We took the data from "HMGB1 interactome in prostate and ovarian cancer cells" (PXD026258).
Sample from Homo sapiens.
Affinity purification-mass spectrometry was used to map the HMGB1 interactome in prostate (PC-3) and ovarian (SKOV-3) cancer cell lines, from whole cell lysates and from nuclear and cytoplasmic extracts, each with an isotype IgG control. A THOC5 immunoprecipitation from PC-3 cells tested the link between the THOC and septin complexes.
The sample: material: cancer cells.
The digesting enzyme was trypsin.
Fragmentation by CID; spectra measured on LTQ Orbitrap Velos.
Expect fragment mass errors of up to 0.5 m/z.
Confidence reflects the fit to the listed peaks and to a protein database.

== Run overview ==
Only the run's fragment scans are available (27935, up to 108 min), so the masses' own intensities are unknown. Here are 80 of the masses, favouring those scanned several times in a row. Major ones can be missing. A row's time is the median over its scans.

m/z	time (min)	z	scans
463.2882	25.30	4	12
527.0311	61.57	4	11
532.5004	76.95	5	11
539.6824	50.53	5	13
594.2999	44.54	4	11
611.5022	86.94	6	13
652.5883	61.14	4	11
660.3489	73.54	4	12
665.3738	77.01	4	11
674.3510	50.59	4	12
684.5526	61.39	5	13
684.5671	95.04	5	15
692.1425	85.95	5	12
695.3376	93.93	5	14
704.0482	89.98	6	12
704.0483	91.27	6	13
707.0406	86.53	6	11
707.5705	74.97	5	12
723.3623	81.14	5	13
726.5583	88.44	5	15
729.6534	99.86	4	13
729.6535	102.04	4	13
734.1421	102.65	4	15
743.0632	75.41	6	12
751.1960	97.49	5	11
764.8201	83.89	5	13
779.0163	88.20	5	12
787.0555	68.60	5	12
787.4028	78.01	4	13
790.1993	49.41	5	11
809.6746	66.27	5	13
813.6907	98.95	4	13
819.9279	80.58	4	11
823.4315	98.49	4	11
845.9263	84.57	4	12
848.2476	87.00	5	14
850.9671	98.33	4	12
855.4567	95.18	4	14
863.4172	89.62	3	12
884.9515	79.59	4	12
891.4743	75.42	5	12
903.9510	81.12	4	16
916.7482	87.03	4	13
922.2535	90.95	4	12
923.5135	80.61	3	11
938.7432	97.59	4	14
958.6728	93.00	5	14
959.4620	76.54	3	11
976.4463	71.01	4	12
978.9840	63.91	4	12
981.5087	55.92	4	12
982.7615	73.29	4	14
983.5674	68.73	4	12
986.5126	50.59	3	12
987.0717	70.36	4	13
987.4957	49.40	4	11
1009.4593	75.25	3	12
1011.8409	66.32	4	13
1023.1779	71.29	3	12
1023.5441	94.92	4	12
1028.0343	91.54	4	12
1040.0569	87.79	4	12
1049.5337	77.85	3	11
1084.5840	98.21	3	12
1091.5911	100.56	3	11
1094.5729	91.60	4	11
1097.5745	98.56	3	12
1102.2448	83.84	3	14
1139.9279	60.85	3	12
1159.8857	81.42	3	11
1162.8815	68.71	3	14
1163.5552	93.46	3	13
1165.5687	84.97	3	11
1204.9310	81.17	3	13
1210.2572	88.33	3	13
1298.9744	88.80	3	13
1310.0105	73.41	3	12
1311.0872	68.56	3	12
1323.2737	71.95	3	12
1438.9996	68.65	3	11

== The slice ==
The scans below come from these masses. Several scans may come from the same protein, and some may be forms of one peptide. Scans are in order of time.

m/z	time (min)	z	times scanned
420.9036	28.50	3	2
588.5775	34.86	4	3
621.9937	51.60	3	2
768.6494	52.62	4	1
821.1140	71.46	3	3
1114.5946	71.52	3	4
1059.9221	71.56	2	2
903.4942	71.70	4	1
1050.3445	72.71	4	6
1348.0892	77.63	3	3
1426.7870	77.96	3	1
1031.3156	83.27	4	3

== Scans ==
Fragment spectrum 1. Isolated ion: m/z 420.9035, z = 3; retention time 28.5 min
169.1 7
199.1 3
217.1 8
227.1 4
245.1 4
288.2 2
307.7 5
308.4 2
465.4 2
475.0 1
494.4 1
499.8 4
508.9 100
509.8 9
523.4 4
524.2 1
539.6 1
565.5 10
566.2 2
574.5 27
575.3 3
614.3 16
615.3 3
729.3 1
Peptide candidates: not identified

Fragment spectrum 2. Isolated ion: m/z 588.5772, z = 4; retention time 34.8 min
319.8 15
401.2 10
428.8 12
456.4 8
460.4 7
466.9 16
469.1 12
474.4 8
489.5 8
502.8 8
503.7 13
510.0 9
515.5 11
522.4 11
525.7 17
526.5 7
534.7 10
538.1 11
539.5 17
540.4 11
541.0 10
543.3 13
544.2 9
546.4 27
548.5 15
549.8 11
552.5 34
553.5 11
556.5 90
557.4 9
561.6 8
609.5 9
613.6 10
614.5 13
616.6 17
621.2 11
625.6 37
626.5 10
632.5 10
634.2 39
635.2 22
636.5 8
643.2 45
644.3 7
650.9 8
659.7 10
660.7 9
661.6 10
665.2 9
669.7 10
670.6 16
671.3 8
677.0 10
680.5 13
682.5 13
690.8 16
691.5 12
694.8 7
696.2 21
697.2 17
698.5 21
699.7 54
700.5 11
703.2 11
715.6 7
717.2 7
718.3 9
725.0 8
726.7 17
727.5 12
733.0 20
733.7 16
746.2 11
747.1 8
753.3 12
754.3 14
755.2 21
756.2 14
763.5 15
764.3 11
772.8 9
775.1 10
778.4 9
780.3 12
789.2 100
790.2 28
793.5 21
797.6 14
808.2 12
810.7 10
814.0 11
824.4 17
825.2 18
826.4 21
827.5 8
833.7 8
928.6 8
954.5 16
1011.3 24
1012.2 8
Peptide candidates:
- EGRLELQQLQAERGGLLERR - 99%
Source protein: Nestin (NES, P48681)
Ion assignments: b4 at 456.4; y3 at 460.4; y14(3+) at 552.5; b11(2+) at 634.2; y11(2+) at 643.2; b6 or b12(2+) at 698.5; y12(2+) at 699.7; y13(2+) at 763.5; b7 at 826.4; b15(2+) at 833.7; b8 at 954.5; b18(2+) at 1011.3

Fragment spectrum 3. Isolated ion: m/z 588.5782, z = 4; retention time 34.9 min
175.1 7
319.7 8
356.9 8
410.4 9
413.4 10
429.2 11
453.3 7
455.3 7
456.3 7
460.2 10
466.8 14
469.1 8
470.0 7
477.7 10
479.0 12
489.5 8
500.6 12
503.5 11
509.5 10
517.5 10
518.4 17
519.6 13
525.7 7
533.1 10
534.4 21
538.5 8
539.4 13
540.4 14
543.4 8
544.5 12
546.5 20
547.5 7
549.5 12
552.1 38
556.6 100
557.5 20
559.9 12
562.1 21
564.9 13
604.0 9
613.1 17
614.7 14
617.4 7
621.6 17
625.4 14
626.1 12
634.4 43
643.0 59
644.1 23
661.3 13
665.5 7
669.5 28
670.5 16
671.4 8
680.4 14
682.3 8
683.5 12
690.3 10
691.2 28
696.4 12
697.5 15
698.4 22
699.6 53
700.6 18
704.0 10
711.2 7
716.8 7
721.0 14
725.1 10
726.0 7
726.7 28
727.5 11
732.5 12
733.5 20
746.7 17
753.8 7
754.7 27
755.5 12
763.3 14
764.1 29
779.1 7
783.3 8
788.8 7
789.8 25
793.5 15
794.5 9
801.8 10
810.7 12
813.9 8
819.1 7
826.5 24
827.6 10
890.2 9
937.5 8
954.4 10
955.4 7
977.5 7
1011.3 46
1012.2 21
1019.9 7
Same precursor as scan 2 and at about the same time. The peaks in common include scan 2's b7, b8, b18(2+), y3, y11(2+), y12(2+), y13(2+) and y14(3+).
Peptide candidates:
- EGRLELQQLQAERGGLLERR - 99%
Source protein: Nestin (NES, P48681)
Ion assignments: y1 at 175.1; y3 at 460.2; y9(2+) at 543.4; y14(3+) at 552.1; y11(2+) at 643.0; b6-18 at 680.4; b6 or b12(2+) at 698.4; y12(2+) at 699.6; y13(2+) at 763.3; b7 at 826.5; b16(2+) at 890.2; b8-17 or b17-18(2+) at 937.5; b8 at 954.4; b8 M+1 at 955.4; b18(2+) at 1011.3

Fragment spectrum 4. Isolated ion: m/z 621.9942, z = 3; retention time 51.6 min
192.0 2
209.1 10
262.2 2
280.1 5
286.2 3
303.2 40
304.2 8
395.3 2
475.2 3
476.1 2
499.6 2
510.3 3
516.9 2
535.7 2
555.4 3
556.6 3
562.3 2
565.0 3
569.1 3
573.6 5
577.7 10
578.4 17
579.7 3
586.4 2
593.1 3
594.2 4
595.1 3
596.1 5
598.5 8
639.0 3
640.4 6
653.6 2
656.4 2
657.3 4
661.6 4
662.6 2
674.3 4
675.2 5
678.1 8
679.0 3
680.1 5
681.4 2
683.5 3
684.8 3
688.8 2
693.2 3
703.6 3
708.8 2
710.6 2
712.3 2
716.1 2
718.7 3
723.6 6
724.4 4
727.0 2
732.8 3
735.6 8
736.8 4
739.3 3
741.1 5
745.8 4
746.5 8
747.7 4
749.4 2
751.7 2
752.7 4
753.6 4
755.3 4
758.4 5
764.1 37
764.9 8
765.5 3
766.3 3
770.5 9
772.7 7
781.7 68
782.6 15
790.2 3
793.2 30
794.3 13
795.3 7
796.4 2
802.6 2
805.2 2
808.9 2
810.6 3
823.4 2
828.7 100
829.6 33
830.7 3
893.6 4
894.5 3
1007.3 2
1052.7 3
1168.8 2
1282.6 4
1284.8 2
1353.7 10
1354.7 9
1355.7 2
Peptide candidates:
- AHADDELAALRALVDQR - 99%
Source protein: Nestin (NES, P48681)
Ion assignments: b2 at 209.1; b3 at 280.1; y2 at 303.2; y16(3+) at 598.5; y12(2+) at 678.1; y13(2+) at 735.6; b15(2+) at 781.7; y14(2+) at 793.2; b8 at 823.4; y15(2+) at 828.7; b10 at 1007.3

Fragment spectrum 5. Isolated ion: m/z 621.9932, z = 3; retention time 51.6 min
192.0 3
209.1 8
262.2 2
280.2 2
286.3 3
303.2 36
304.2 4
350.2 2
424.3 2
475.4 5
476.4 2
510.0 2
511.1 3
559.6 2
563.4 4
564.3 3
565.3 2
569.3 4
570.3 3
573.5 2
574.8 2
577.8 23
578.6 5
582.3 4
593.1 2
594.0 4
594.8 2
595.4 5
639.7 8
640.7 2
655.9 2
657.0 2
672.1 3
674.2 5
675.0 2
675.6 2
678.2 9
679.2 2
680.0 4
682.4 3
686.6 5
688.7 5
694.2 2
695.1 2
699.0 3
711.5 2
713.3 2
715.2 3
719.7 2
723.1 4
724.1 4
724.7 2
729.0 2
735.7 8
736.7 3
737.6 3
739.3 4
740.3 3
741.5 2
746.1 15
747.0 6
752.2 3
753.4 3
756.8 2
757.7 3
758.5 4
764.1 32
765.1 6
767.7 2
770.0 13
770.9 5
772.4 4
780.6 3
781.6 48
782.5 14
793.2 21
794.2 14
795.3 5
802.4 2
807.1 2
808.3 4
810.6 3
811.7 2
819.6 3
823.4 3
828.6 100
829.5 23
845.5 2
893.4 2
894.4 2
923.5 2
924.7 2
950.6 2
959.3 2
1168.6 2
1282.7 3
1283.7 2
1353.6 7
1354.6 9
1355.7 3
Same precursor as scan 4 and at about the same time. Recurring here: scan 4's b3, b8, b15(2+), y2, y12(2+), y13(2+), y14(2+) and y15(2+).
Peptide candidates:
- AHADDELAALRALVDQR - 99%
Source protein: Nestin (NES, P48681)
Ion assignments: b2 at 209.1; b3 at 280.2; y2 at 303.2; b11(2+) at 582.3; y12(2+) at 678.2; y13(2+) at 735.7; b7 at 752.2; b15(2+) at 781.6; y14(2+) at 793.2; b8 at 823.4; y15(2+) at 828.6; b16(2+) at 845.5; y12 at 1354.6; y12 M+1 at 1355.7

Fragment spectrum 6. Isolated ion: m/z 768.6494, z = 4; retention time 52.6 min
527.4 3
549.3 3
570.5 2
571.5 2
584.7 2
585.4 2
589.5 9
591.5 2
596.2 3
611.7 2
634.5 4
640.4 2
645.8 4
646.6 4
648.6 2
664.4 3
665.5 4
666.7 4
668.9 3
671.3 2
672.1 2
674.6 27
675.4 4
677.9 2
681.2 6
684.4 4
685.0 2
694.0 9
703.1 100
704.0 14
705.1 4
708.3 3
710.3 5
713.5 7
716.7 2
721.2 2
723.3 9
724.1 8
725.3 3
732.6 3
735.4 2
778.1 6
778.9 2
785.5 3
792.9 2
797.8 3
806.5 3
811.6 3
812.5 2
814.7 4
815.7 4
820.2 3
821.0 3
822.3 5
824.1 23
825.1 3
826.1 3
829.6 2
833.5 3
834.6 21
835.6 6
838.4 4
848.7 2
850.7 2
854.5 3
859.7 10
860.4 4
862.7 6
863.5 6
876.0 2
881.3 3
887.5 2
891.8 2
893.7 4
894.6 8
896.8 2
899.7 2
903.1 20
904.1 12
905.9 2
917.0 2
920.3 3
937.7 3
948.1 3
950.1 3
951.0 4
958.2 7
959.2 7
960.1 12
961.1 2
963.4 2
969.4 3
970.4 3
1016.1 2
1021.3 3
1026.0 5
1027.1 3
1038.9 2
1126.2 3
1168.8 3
Peptide candidates:
- VKALEEQNELLSAELGGLRAQSADTSWR - 99%
Source protein: Nestin (NES, P48681)
Ion assignments: y4 at 549.3; y10(2+) at 589.5; y5 at 664.4; y12(2+) at 674.6; y13(2+) at 703.1; y7 at 822.3; y15(2+) at 824.1; b15(2+) at 834.6; y16(2+) at 859.7; y17(2+) at 903.1

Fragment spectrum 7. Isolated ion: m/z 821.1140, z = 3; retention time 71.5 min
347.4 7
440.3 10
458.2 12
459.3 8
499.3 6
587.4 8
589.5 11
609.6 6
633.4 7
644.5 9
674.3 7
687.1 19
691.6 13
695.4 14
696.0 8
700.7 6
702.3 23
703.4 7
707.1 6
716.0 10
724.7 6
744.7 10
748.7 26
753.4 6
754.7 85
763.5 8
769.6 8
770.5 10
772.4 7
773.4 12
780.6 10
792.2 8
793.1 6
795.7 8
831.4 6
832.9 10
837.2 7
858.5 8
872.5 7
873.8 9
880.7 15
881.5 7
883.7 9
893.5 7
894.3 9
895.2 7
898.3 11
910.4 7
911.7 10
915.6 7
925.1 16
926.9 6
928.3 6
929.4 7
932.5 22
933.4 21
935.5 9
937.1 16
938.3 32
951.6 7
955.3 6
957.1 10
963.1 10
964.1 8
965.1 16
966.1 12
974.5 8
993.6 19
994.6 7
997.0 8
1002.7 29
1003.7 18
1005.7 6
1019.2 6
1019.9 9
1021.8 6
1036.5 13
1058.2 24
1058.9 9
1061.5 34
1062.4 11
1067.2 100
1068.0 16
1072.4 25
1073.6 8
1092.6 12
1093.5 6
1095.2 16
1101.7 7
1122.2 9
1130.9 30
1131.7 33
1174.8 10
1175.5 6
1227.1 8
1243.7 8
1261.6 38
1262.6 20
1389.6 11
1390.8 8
Peptide candidates:
- SLKEESVEAVKSLETEILESLK - 99%
Source protein: Nestin (NES, P48681)
Ion assignments: b4 or y4-18 at 458.2; b12(2+) at 644.5; b6 at 674.3; y12(2+) at 695.4; b13(2+) at 700.7; y6 at 702.3; y6 M+1 at 703.4; y13(2+) at 744.7; y20(3+) at 754.7; b7 at 773.4; y14(2+) at 780.6; y7 at 831.4; y16(2+) at 894.3; y8 at 932.5; b17(2+) at 937.1; y17(2+) at 938.3; b18(2+) or y18-18(2+) at 993.6; y18(2+) at 1002.7; b19(2+) or y19-18(2+) at 1058.2; y9 at 1061.5; y9 M+1 at 1062.4; y19(2+) at 1067.2; b10 at 1072.4; b10 M+1 at 1073.6; b20-18(2+) at 1092.6; y20-18(2+) at 1122.2; y11 at 1261.6; y11 M+1 at 1262.6; y12 at 1389.6

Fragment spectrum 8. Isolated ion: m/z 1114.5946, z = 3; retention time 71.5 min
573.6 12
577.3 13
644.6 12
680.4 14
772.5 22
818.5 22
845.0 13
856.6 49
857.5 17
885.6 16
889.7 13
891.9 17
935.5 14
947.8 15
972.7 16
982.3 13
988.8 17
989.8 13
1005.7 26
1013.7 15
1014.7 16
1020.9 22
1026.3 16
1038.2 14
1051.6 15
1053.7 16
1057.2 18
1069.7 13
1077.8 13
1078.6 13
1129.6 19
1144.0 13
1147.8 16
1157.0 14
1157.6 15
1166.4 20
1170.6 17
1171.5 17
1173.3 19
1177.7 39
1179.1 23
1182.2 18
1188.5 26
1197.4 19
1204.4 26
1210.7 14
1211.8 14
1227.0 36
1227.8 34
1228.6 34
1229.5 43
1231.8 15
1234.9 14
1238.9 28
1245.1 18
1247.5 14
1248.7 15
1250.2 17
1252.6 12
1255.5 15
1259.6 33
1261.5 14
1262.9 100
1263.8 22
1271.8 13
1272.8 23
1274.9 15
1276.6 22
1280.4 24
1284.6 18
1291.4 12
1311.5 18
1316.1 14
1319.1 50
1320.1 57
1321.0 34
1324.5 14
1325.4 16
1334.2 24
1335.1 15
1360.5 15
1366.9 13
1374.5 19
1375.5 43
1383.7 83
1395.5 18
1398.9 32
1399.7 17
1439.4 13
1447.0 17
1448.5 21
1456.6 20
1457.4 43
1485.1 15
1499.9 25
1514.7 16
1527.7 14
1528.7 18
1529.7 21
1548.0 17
Peptide candidates:
- ATEKFQLAVEALEQEKQGLQSQIAQVLEGR - 99%
Source protein: Nestin (NES, P48681)
Ion assignments: b5 at 577.3; y7 at 772.5; b7 or y22(3+) at 818.5; y8 at 885.6; b17(2+) at 972.7; y9 at 1013.7; y18(2+) at 1020.9; y19(2+) at 1077.8; b11-18 at 1170.6; y21(2+) at 1177.7; b11 at 1188.5; y22(2+) at 1227.0; b22(2+) at 1229.5; y23(2+) at 1262.9; y24(2+) at 1319.1; y25(2+) at 1383.7; y13 at 1398.9; y13 M+1 at 1399.7

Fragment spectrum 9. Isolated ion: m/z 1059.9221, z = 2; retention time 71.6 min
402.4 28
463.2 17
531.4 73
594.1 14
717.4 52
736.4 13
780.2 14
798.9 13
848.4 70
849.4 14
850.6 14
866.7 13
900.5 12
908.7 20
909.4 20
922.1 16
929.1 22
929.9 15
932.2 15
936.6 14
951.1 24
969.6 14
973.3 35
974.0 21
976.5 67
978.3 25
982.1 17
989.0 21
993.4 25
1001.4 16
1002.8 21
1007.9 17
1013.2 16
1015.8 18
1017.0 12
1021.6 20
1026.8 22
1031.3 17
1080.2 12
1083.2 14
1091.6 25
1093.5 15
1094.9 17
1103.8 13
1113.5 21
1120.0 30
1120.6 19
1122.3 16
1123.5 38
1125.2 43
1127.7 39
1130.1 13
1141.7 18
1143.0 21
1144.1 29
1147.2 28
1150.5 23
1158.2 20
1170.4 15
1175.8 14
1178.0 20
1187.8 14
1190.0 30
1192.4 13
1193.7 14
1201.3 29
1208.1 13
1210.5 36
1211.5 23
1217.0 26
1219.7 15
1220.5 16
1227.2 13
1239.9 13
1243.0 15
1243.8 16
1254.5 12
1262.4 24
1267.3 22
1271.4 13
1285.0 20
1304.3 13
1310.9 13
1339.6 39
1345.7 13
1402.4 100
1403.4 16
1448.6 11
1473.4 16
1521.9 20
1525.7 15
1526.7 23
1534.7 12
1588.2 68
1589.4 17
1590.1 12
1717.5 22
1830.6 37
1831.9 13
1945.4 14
Peptide candidates:
- [+42.0106]-MEGCMGEESFQMWELNR - 90%
Source protein: Nestin (NES, P48681)
Ion assignments: y3 at 402.4; b4 at 463.2; y4 at 531.4; b5 at 594.1; y5 at 717.4; b7 at 780.2; y6 at 848.4; y6 M+1 at 849.4; y16(2+) at 973.3; y7 at 976.5; b9-18 at 978.3; y8 at 1123.5; y9 at 1210.5; y9 M+1 at 1211.5; b11-17 at 1254.5; b11 at 1271.4; y10 at 1339.6; b12 at 1402.4; b12 M+1 at 1403.4; y12 at 1525.7; b14 at 1717.5; b15 at 1830.6

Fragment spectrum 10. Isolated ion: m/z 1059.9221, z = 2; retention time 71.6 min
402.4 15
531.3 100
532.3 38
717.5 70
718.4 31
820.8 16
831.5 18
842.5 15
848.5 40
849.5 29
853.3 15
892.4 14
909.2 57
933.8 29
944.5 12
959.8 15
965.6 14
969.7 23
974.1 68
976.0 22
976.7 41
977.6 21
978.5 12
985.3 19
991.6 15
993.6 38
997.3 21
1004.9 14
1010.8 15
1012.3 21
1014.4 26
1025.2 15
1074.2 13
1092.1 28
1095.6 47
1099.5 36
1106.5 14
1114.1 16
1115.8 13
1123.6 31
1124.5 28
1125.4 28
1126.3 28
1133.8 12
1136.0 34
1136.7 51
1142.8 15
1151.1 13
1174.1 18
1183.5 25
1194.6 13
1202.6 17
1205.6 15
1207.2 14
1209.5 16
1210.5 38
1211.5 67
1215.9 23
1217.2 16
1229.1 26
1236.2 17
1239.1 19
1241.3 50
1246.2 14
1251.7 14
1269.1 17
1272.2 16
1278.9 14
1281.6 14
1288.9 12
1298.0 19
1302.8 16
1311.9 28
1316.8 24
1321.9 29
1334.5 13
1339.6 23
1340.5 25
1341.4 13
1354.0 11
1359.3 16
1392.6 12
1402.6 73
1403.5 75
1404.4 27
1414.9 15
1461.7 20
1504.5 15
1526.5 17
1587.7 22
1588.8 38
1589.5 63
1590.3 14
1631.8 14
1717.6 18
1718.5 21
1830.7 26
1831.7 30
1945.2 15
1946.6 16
The same precursor as scan 9 and at about the same time. The peaks in common include that scan's y3, y4, y5, y6, y7, y8, y9 and y10.
Peptide candidates:
- [+42.0106]-MEGCMGEESFQMWELNR - 90%
Source protein: Nestin (NES, P48681)
Ion assignments: y3 at 402.4; y4 at 531.3; y4 M+1 at 532.3; y5 at 717.5; y5 M+1 at 718.4; y6-17 at 831.5; y6 at 848.5; b8 or y15(2+) at 909.2; y7 at 976.7; y7 M+1 at 977.6; y8 at 1123.6; y9 at 1210.5; y10 at 1339.6; b12 at 1402.6; b12 M+1 at 1403.5; b13 at 1588.8; b14 at 1717.6; b14 M+1 at 1718.5; b15 at 1830.7; b15 M+1 at 1831.7

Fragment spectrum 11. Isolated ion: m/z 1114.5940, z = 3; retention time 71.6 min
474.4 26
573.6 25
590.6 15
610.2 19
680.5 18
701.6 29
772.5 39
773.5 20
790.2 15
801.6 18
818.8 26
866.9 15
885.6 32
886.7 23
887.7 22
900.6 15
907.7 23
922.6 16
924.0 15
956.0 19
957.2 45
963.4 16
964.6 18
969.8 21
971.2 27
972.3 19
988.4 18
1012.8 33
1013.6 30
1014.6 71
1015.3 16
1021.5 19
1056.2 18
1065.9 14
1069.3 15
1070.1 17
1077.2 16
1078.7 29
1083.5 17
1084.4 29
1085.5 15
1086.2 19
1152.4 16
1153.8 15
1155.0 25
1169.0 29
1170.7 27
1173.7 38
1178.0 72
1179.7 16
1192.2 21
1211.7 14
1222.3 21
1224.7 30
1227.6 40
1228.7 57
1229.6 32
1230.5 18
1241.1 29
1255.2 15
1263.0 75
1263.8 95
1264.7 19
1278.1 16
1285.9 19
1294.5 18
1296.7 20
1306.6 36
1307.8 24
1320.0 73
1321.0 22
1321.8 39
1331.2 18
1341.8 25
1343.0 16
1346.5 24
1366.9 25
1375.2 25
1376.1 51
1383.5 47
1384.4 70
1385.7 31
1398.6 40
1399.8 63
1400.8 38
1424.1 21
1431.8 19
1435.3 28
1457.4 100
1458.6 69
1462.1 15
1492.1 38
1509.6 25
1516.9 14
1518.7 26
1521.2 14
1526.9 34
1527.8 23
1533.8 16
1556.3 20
Same precursor as scan 8 and at about the same time. Recurring here: that scan's y7, y8, y9, y21(2+), y23(2+) and y25(2+).
Peptide candidates:
- ATEKFQLAVEALEQEKQGLQSQIAQVLEGR - 99%
Source protein: Nestin (NES, P48681)
Ion assignments: y4 at 474.4; y6 at 701.6; y7 at 772.5; y7 M+1 at 773.5; y8 at 885.6; y8 M+1 at 886.7; y9 at 1013.6; y27(3+) at 1014.6; y21(2+) at 1178.0; y11-17 at 1211.7; y22(2+) at 1227.6; y11 at 1228.7; y11 M+1 at 1229.6; y23(2+) at 1263.0; b23(2+) at 1285.9; y12 at 1341.8; y25(2+) at 1383.5; b25(2+) at 1385.7; y14 at 1526.9; y14 M+1 at 1527.8

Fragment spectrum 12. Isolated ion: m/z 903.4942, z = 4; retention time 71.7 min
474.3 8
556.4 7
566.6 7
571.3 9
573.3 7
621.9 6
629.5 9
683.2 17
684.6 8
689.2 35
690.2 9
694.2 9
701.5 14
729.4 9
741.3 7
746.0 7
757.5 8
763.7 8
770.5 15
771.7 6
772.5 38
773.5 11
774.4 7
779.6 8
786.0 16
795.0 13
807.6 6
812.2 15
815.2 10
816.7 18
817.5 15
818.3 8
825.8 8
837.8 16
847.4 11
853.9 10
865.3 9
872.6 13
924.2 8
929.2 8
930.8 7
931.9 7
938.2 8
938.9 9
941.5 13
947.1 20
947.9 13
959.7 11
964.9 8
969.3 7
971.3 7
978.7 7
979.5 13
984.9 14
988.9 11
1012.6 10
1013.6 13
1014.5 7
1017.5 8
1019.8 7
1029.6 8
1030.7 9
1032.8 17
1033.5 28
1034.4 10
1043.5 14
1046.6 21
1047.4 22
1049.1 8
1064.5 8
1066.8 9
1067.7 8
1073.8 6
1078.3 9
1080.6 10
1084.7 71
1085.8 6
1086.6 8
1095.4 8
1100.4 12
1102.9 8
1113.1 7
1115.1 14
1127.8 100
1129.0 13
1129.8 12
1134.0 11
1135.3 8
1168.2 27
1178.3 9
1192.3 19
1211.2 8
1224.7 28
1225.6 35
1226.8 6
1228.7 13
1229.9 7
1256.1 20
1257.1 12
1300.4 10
Relative to scan 11, the neutral mass is about 269.19 Da heavier. Recurring here: scan 11's y4, y6, y7, y9 and y11.
Peptide candidates:
- LRATEKFQLAVEALEQEKQGLQSQIAQVLEGR - 99%
Source protein: Nestin (NES, P48681)
Ion assignments: y4 at 474.3; y5-17 at 556.4; b5 at 571.3; y5 at 573.3; b11(2+) at 629.5; y6 at 701.5; b13(2+) at 729.4; y7 at 772.5; y7 M+1 at 773.5; y9 at 1013.6; y9 M+1 at 1014.5; b29(3+) at 1084.7; y10 at 1100.4; y20(2+) at 1113.1; b21(2+) at 1192.3; y11 at 1228.7; y11 M+1 at 1229.9; b22(2+) at 1256.1

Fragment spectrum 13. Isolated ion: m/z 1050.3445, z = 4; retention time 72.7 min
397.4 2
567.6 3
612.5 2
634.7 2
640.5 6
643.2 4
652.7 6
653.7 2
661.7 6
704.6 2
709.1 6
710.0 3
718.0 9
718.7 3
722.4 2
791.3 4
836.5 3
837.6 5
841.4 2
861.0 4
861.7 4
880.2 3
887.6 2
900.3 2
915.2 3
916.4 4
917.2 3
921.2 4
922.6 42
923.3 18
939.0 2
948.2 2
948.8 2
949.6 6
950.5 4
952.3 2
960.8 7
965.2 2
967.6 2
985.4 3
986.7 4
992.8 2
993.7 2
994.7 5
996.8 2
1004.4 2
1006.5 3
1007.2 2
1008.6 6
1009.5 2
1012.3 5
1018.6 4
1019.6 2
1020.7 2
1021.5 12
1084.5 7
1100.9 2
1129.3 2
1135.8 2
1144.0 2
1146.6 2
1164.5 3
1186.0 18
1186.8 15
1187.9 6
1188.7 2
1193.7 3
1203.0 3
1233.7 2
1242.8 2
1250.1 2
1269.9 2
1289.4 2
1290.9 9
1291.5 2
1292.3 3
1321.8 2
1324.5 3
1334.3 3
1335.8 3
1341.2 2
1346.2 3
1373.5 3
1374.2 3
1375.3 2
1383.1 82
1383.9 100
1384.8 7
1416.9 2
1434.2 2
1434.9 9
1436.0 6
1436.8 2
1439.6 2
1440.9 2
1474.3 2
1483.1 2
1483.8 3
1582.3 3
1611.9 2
Peptide candidates:
- RLGSLLPVLSPTSLPSPLPATLETPVPAFLKNQEFLQAR - 90%
Source protein: Nestin (NES, P48681)
Ion assignments: b6 at 640.5; b14(2+) at 718.0; b8 at 836.5; y25(3+) at 922.6; b9 at 949.6; b9 M+1 at 950.5; b10-18 at 1018.6; y21(2+) at 1186.0; y23(2+) at 1290.9; y24(2+) at 1334.3; y25(2+) at 1383.1; b14 at 1434.9; b14 M+1 at 1436.0

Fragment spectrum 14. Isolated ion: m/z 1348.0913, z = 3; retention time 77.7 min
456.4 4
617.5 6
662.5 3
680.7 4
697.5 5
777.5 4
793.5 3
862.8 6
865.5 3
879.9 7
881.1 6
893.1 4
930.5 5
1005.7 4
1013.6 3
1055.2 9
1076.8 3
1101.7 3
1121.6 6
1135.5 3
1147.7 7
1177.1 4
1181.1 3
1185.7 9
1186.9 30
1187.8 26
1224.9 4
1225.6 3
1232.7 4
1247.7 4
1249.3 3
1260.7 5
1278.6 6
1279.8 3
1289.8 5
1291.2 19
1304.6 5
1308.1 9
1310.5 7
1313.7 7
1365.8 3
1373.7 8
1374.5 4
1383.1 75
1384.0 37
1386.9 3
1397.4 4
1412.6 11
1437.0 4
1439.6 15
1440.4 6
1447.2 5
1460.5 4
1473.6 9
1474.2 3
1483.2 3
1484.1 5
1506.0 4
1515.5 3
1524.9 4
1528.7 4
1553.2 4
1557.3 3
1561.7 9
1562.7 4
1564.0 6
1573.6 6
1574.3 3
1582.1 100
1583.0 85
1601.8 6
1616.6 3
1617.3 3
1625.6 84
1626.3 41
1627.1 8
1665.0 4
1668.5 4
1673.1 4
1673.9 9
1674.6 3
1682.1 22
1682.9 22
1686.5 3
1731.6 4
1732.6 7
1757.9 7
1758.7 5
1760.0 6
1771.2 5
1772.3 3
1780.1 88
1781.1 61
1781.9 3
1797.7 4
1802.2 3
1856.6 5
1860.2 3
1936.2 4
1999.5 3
Against scan 13, the neutral mass is about 156.10 Da lighter. Recurring here: that scan's y21(2+) and y25(2+). Moved by the same mass: scan 13's b9 to 793.5 (b8 here).
Peptide candidates:
- LGSLLPVLSPTSLPSPLPATLETPVPAFLKNQEFLQAR - 90%
Source protein: Nestin (NES, P48681)
Ion assignments: b7-18 at 662.5; b8 at 793.5; y29(3+) at 1055.2; y19(2+) at 1101.7; b12-18 at 1147.7; y21(2+) at 1185.7; y33(3+) at 1186.9; b26(2+) at 1289.8; y25-18(2+) at 1373.7; y25(2+) at 1383.1; y26(2+) at 1439.6; y13 at 1561.7; y13 M+1 at 1562.7; y29(2+) at 1582.1; y30(2+) at 1625.6; y31(2+) at 1682.1; y32(2+) at 1731.6; y15 at 1757.9; y15 M+1 at 1758.7; y33(2+) at 1780.1

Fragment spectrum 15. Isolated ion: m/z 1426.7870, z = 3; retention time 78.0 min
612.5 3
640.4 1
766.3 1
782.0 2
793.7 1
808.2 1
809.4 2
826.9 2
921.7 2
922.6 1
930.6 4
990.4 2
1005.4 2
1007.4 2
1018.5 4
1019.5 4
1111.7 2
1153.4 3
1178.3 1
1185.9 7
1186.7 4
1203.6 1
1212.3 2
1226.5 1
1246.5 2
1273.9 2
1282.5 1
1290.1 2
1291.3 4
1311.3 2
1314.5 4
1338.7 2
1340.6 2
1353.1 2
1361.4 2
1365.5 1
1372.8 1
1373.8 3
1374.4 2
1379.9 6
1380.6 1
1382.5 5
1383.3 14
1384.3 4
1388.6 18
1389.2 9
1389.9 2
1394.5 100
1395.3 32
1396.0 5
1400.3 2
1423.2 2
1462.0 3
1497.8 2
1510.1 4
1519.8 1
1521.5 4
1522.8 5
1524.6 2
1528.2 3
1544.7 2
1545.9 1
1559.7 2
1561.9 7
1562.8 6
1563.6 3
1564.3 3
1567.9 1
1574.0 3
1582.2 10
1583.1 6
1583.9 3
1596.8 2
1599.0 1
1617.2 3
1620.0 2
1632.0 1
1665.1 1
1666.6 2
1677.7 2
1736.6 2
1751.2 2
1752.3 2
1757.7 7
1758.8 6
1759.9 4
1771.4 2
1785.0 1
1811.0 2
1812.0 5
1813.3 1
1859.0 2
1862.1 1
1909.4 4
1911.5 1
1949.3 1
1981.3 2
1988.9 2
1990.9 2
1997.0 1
Peptide candidates:
- RLGSLLPVLSPTSLPS(+79.97)PLPATLETPVPAFLKNQEFLQAR - 40%
- RLGSLLPVLS(+79.97)PTSLPSPLPATLETPVPAFLKNQEFLQAR - 35%
- RLGSLLPVLSPTS(+79.97)LPSPLPATLETPVPAFLKNQEFLQAR - 5%
- other - 20%
Source protein: Nestin (NES, P48681), if the peptide is right
Ion assignments (top candidate): y21(2+) at 1185.9; b24-98(2+) at 1212.3; y25-98(2+) at 1373.8; precursor-98(3+) at 1394.5; y27(2+) at 1522.8; y13 at 1561.9; y13 M+1 at 1562.8

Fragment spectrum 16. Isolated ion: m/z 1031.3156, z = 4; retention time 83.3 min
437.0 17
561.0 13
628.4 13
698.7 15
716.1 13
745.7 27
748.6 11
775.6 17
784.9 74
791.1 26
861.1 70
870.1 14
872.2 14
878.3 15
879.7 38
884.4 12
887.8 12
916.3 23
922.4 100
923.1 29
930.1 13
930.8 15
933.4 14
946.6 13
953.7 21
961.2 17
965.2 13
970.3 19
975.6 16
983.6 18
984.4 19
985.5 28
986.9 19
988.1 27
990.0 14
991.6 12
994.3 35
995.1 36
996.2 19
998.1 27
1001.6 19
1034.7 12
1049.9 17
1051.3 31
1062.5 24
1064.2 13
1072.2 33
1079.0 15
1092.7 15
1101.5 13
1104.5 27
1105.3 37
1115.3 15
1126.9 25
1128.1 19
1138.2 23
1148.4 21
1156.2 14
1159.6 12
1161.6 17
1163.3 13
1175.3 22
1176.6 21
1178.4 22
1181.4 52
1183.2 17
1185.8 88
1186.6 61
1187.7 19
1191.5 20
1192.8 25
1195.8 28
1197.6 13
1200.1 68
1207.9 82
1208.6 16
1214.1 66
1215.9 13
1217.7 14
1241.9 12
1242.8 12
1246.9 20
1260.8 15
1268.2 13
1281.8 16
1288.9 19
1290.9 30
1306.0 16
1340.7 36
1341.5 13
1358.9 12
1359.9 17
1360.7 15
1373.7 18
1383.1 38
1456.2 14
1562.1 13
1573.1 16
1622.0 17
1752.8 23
Against scan 14, this peptide measures about 79.98 Da heavier. Recurring here: that scan's y19(2+), y21(2+) and y25(2+).
Peptide candidates:
- LGSLLPVLS(+79.97)PTSLPSPLPATLETPVPAFLKNQEFLQAR - 55%
- LGS(+79.97)LLPVLSPTSLPSPLPATLETPVPAFLKNQEFLQAR - 20%
- other - 25%
Source protein: Nestin (NES, P48681), if the peptide is right
Ion assignments (top candidate): b8-18 at 775.6; y23(3+) at 861.1; y15(2+) at 879.7; y25(3+) at 922.4; b19(2+) at 961.2; y18(2+) at 1051.3; y19(2+) at 1101.5; y32(3+) at 1181.4; y21(2+) at 1185.8; y33(3+) at 1214.1; y10 at 1246.9; b13-98 at 1260.8; y23(2+) at 1290.9; b13-18 at 1340.7; b13-18 M+1 at 1341.5; b13 at 1358.9; y25(2+) at 1383.1; b17 at 1752.8

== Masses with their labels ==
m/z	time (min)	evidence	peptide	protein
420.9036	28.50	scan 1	unassigned	-
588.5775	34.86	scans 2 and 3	EGRLELQQLQAERGGLLERR	NES
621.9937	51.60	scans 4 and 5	AHADDELAALRALVDQR	NES
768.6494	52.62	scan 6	VKALEEQNELLSAELGGLRAQSADTSWR	NES
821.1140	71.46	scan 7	SLKEESVEAVKSLETEILESLK	NES
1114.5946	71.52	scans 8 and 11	ATEKFQLAVEALEQEKQGLQSQIAQVLEGR	NES
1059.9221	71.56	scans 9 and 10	[+42.0106]-MEGCMGEESFQMWELNR	NES
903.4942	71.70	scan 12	LRATEKFQLAVEALEQEKQGLQSQIAQVLEGR	NES
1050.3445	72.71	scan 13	RLGSLLPVLSPTSLPSPLPATLETPVPAFLKNQEFLQAR	NES
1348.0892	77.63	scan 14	LGSLLPVLSPTSLPSPLPATLETPVPAFLKNQEFLQAR	NES
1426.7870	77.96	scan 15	RLGSLLPVLSPTSLPS(+79.97)PLPATLETPVPAFLKNQEFLQAR (only a guess)	NES, if the peptide is right
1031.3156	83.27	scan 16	LGSLLPVLS(+79.97)PTSLPSPLPATLETPVPAFLKNQEFLQAR (uncertain)	NES, if the peptide is right

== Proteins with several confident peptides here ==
- Scans 2, 3, 4, 5, 6, 7, 8, 9, 10, 11, 12, 13 and 14: 9 peptides of Nestin (NES, P48681). These scans cover residues 1-17, 26-70, 220-239, 254-285, 343-381 and 809-830 of its 1621 residues. Scans 15 and 16 may belong here too.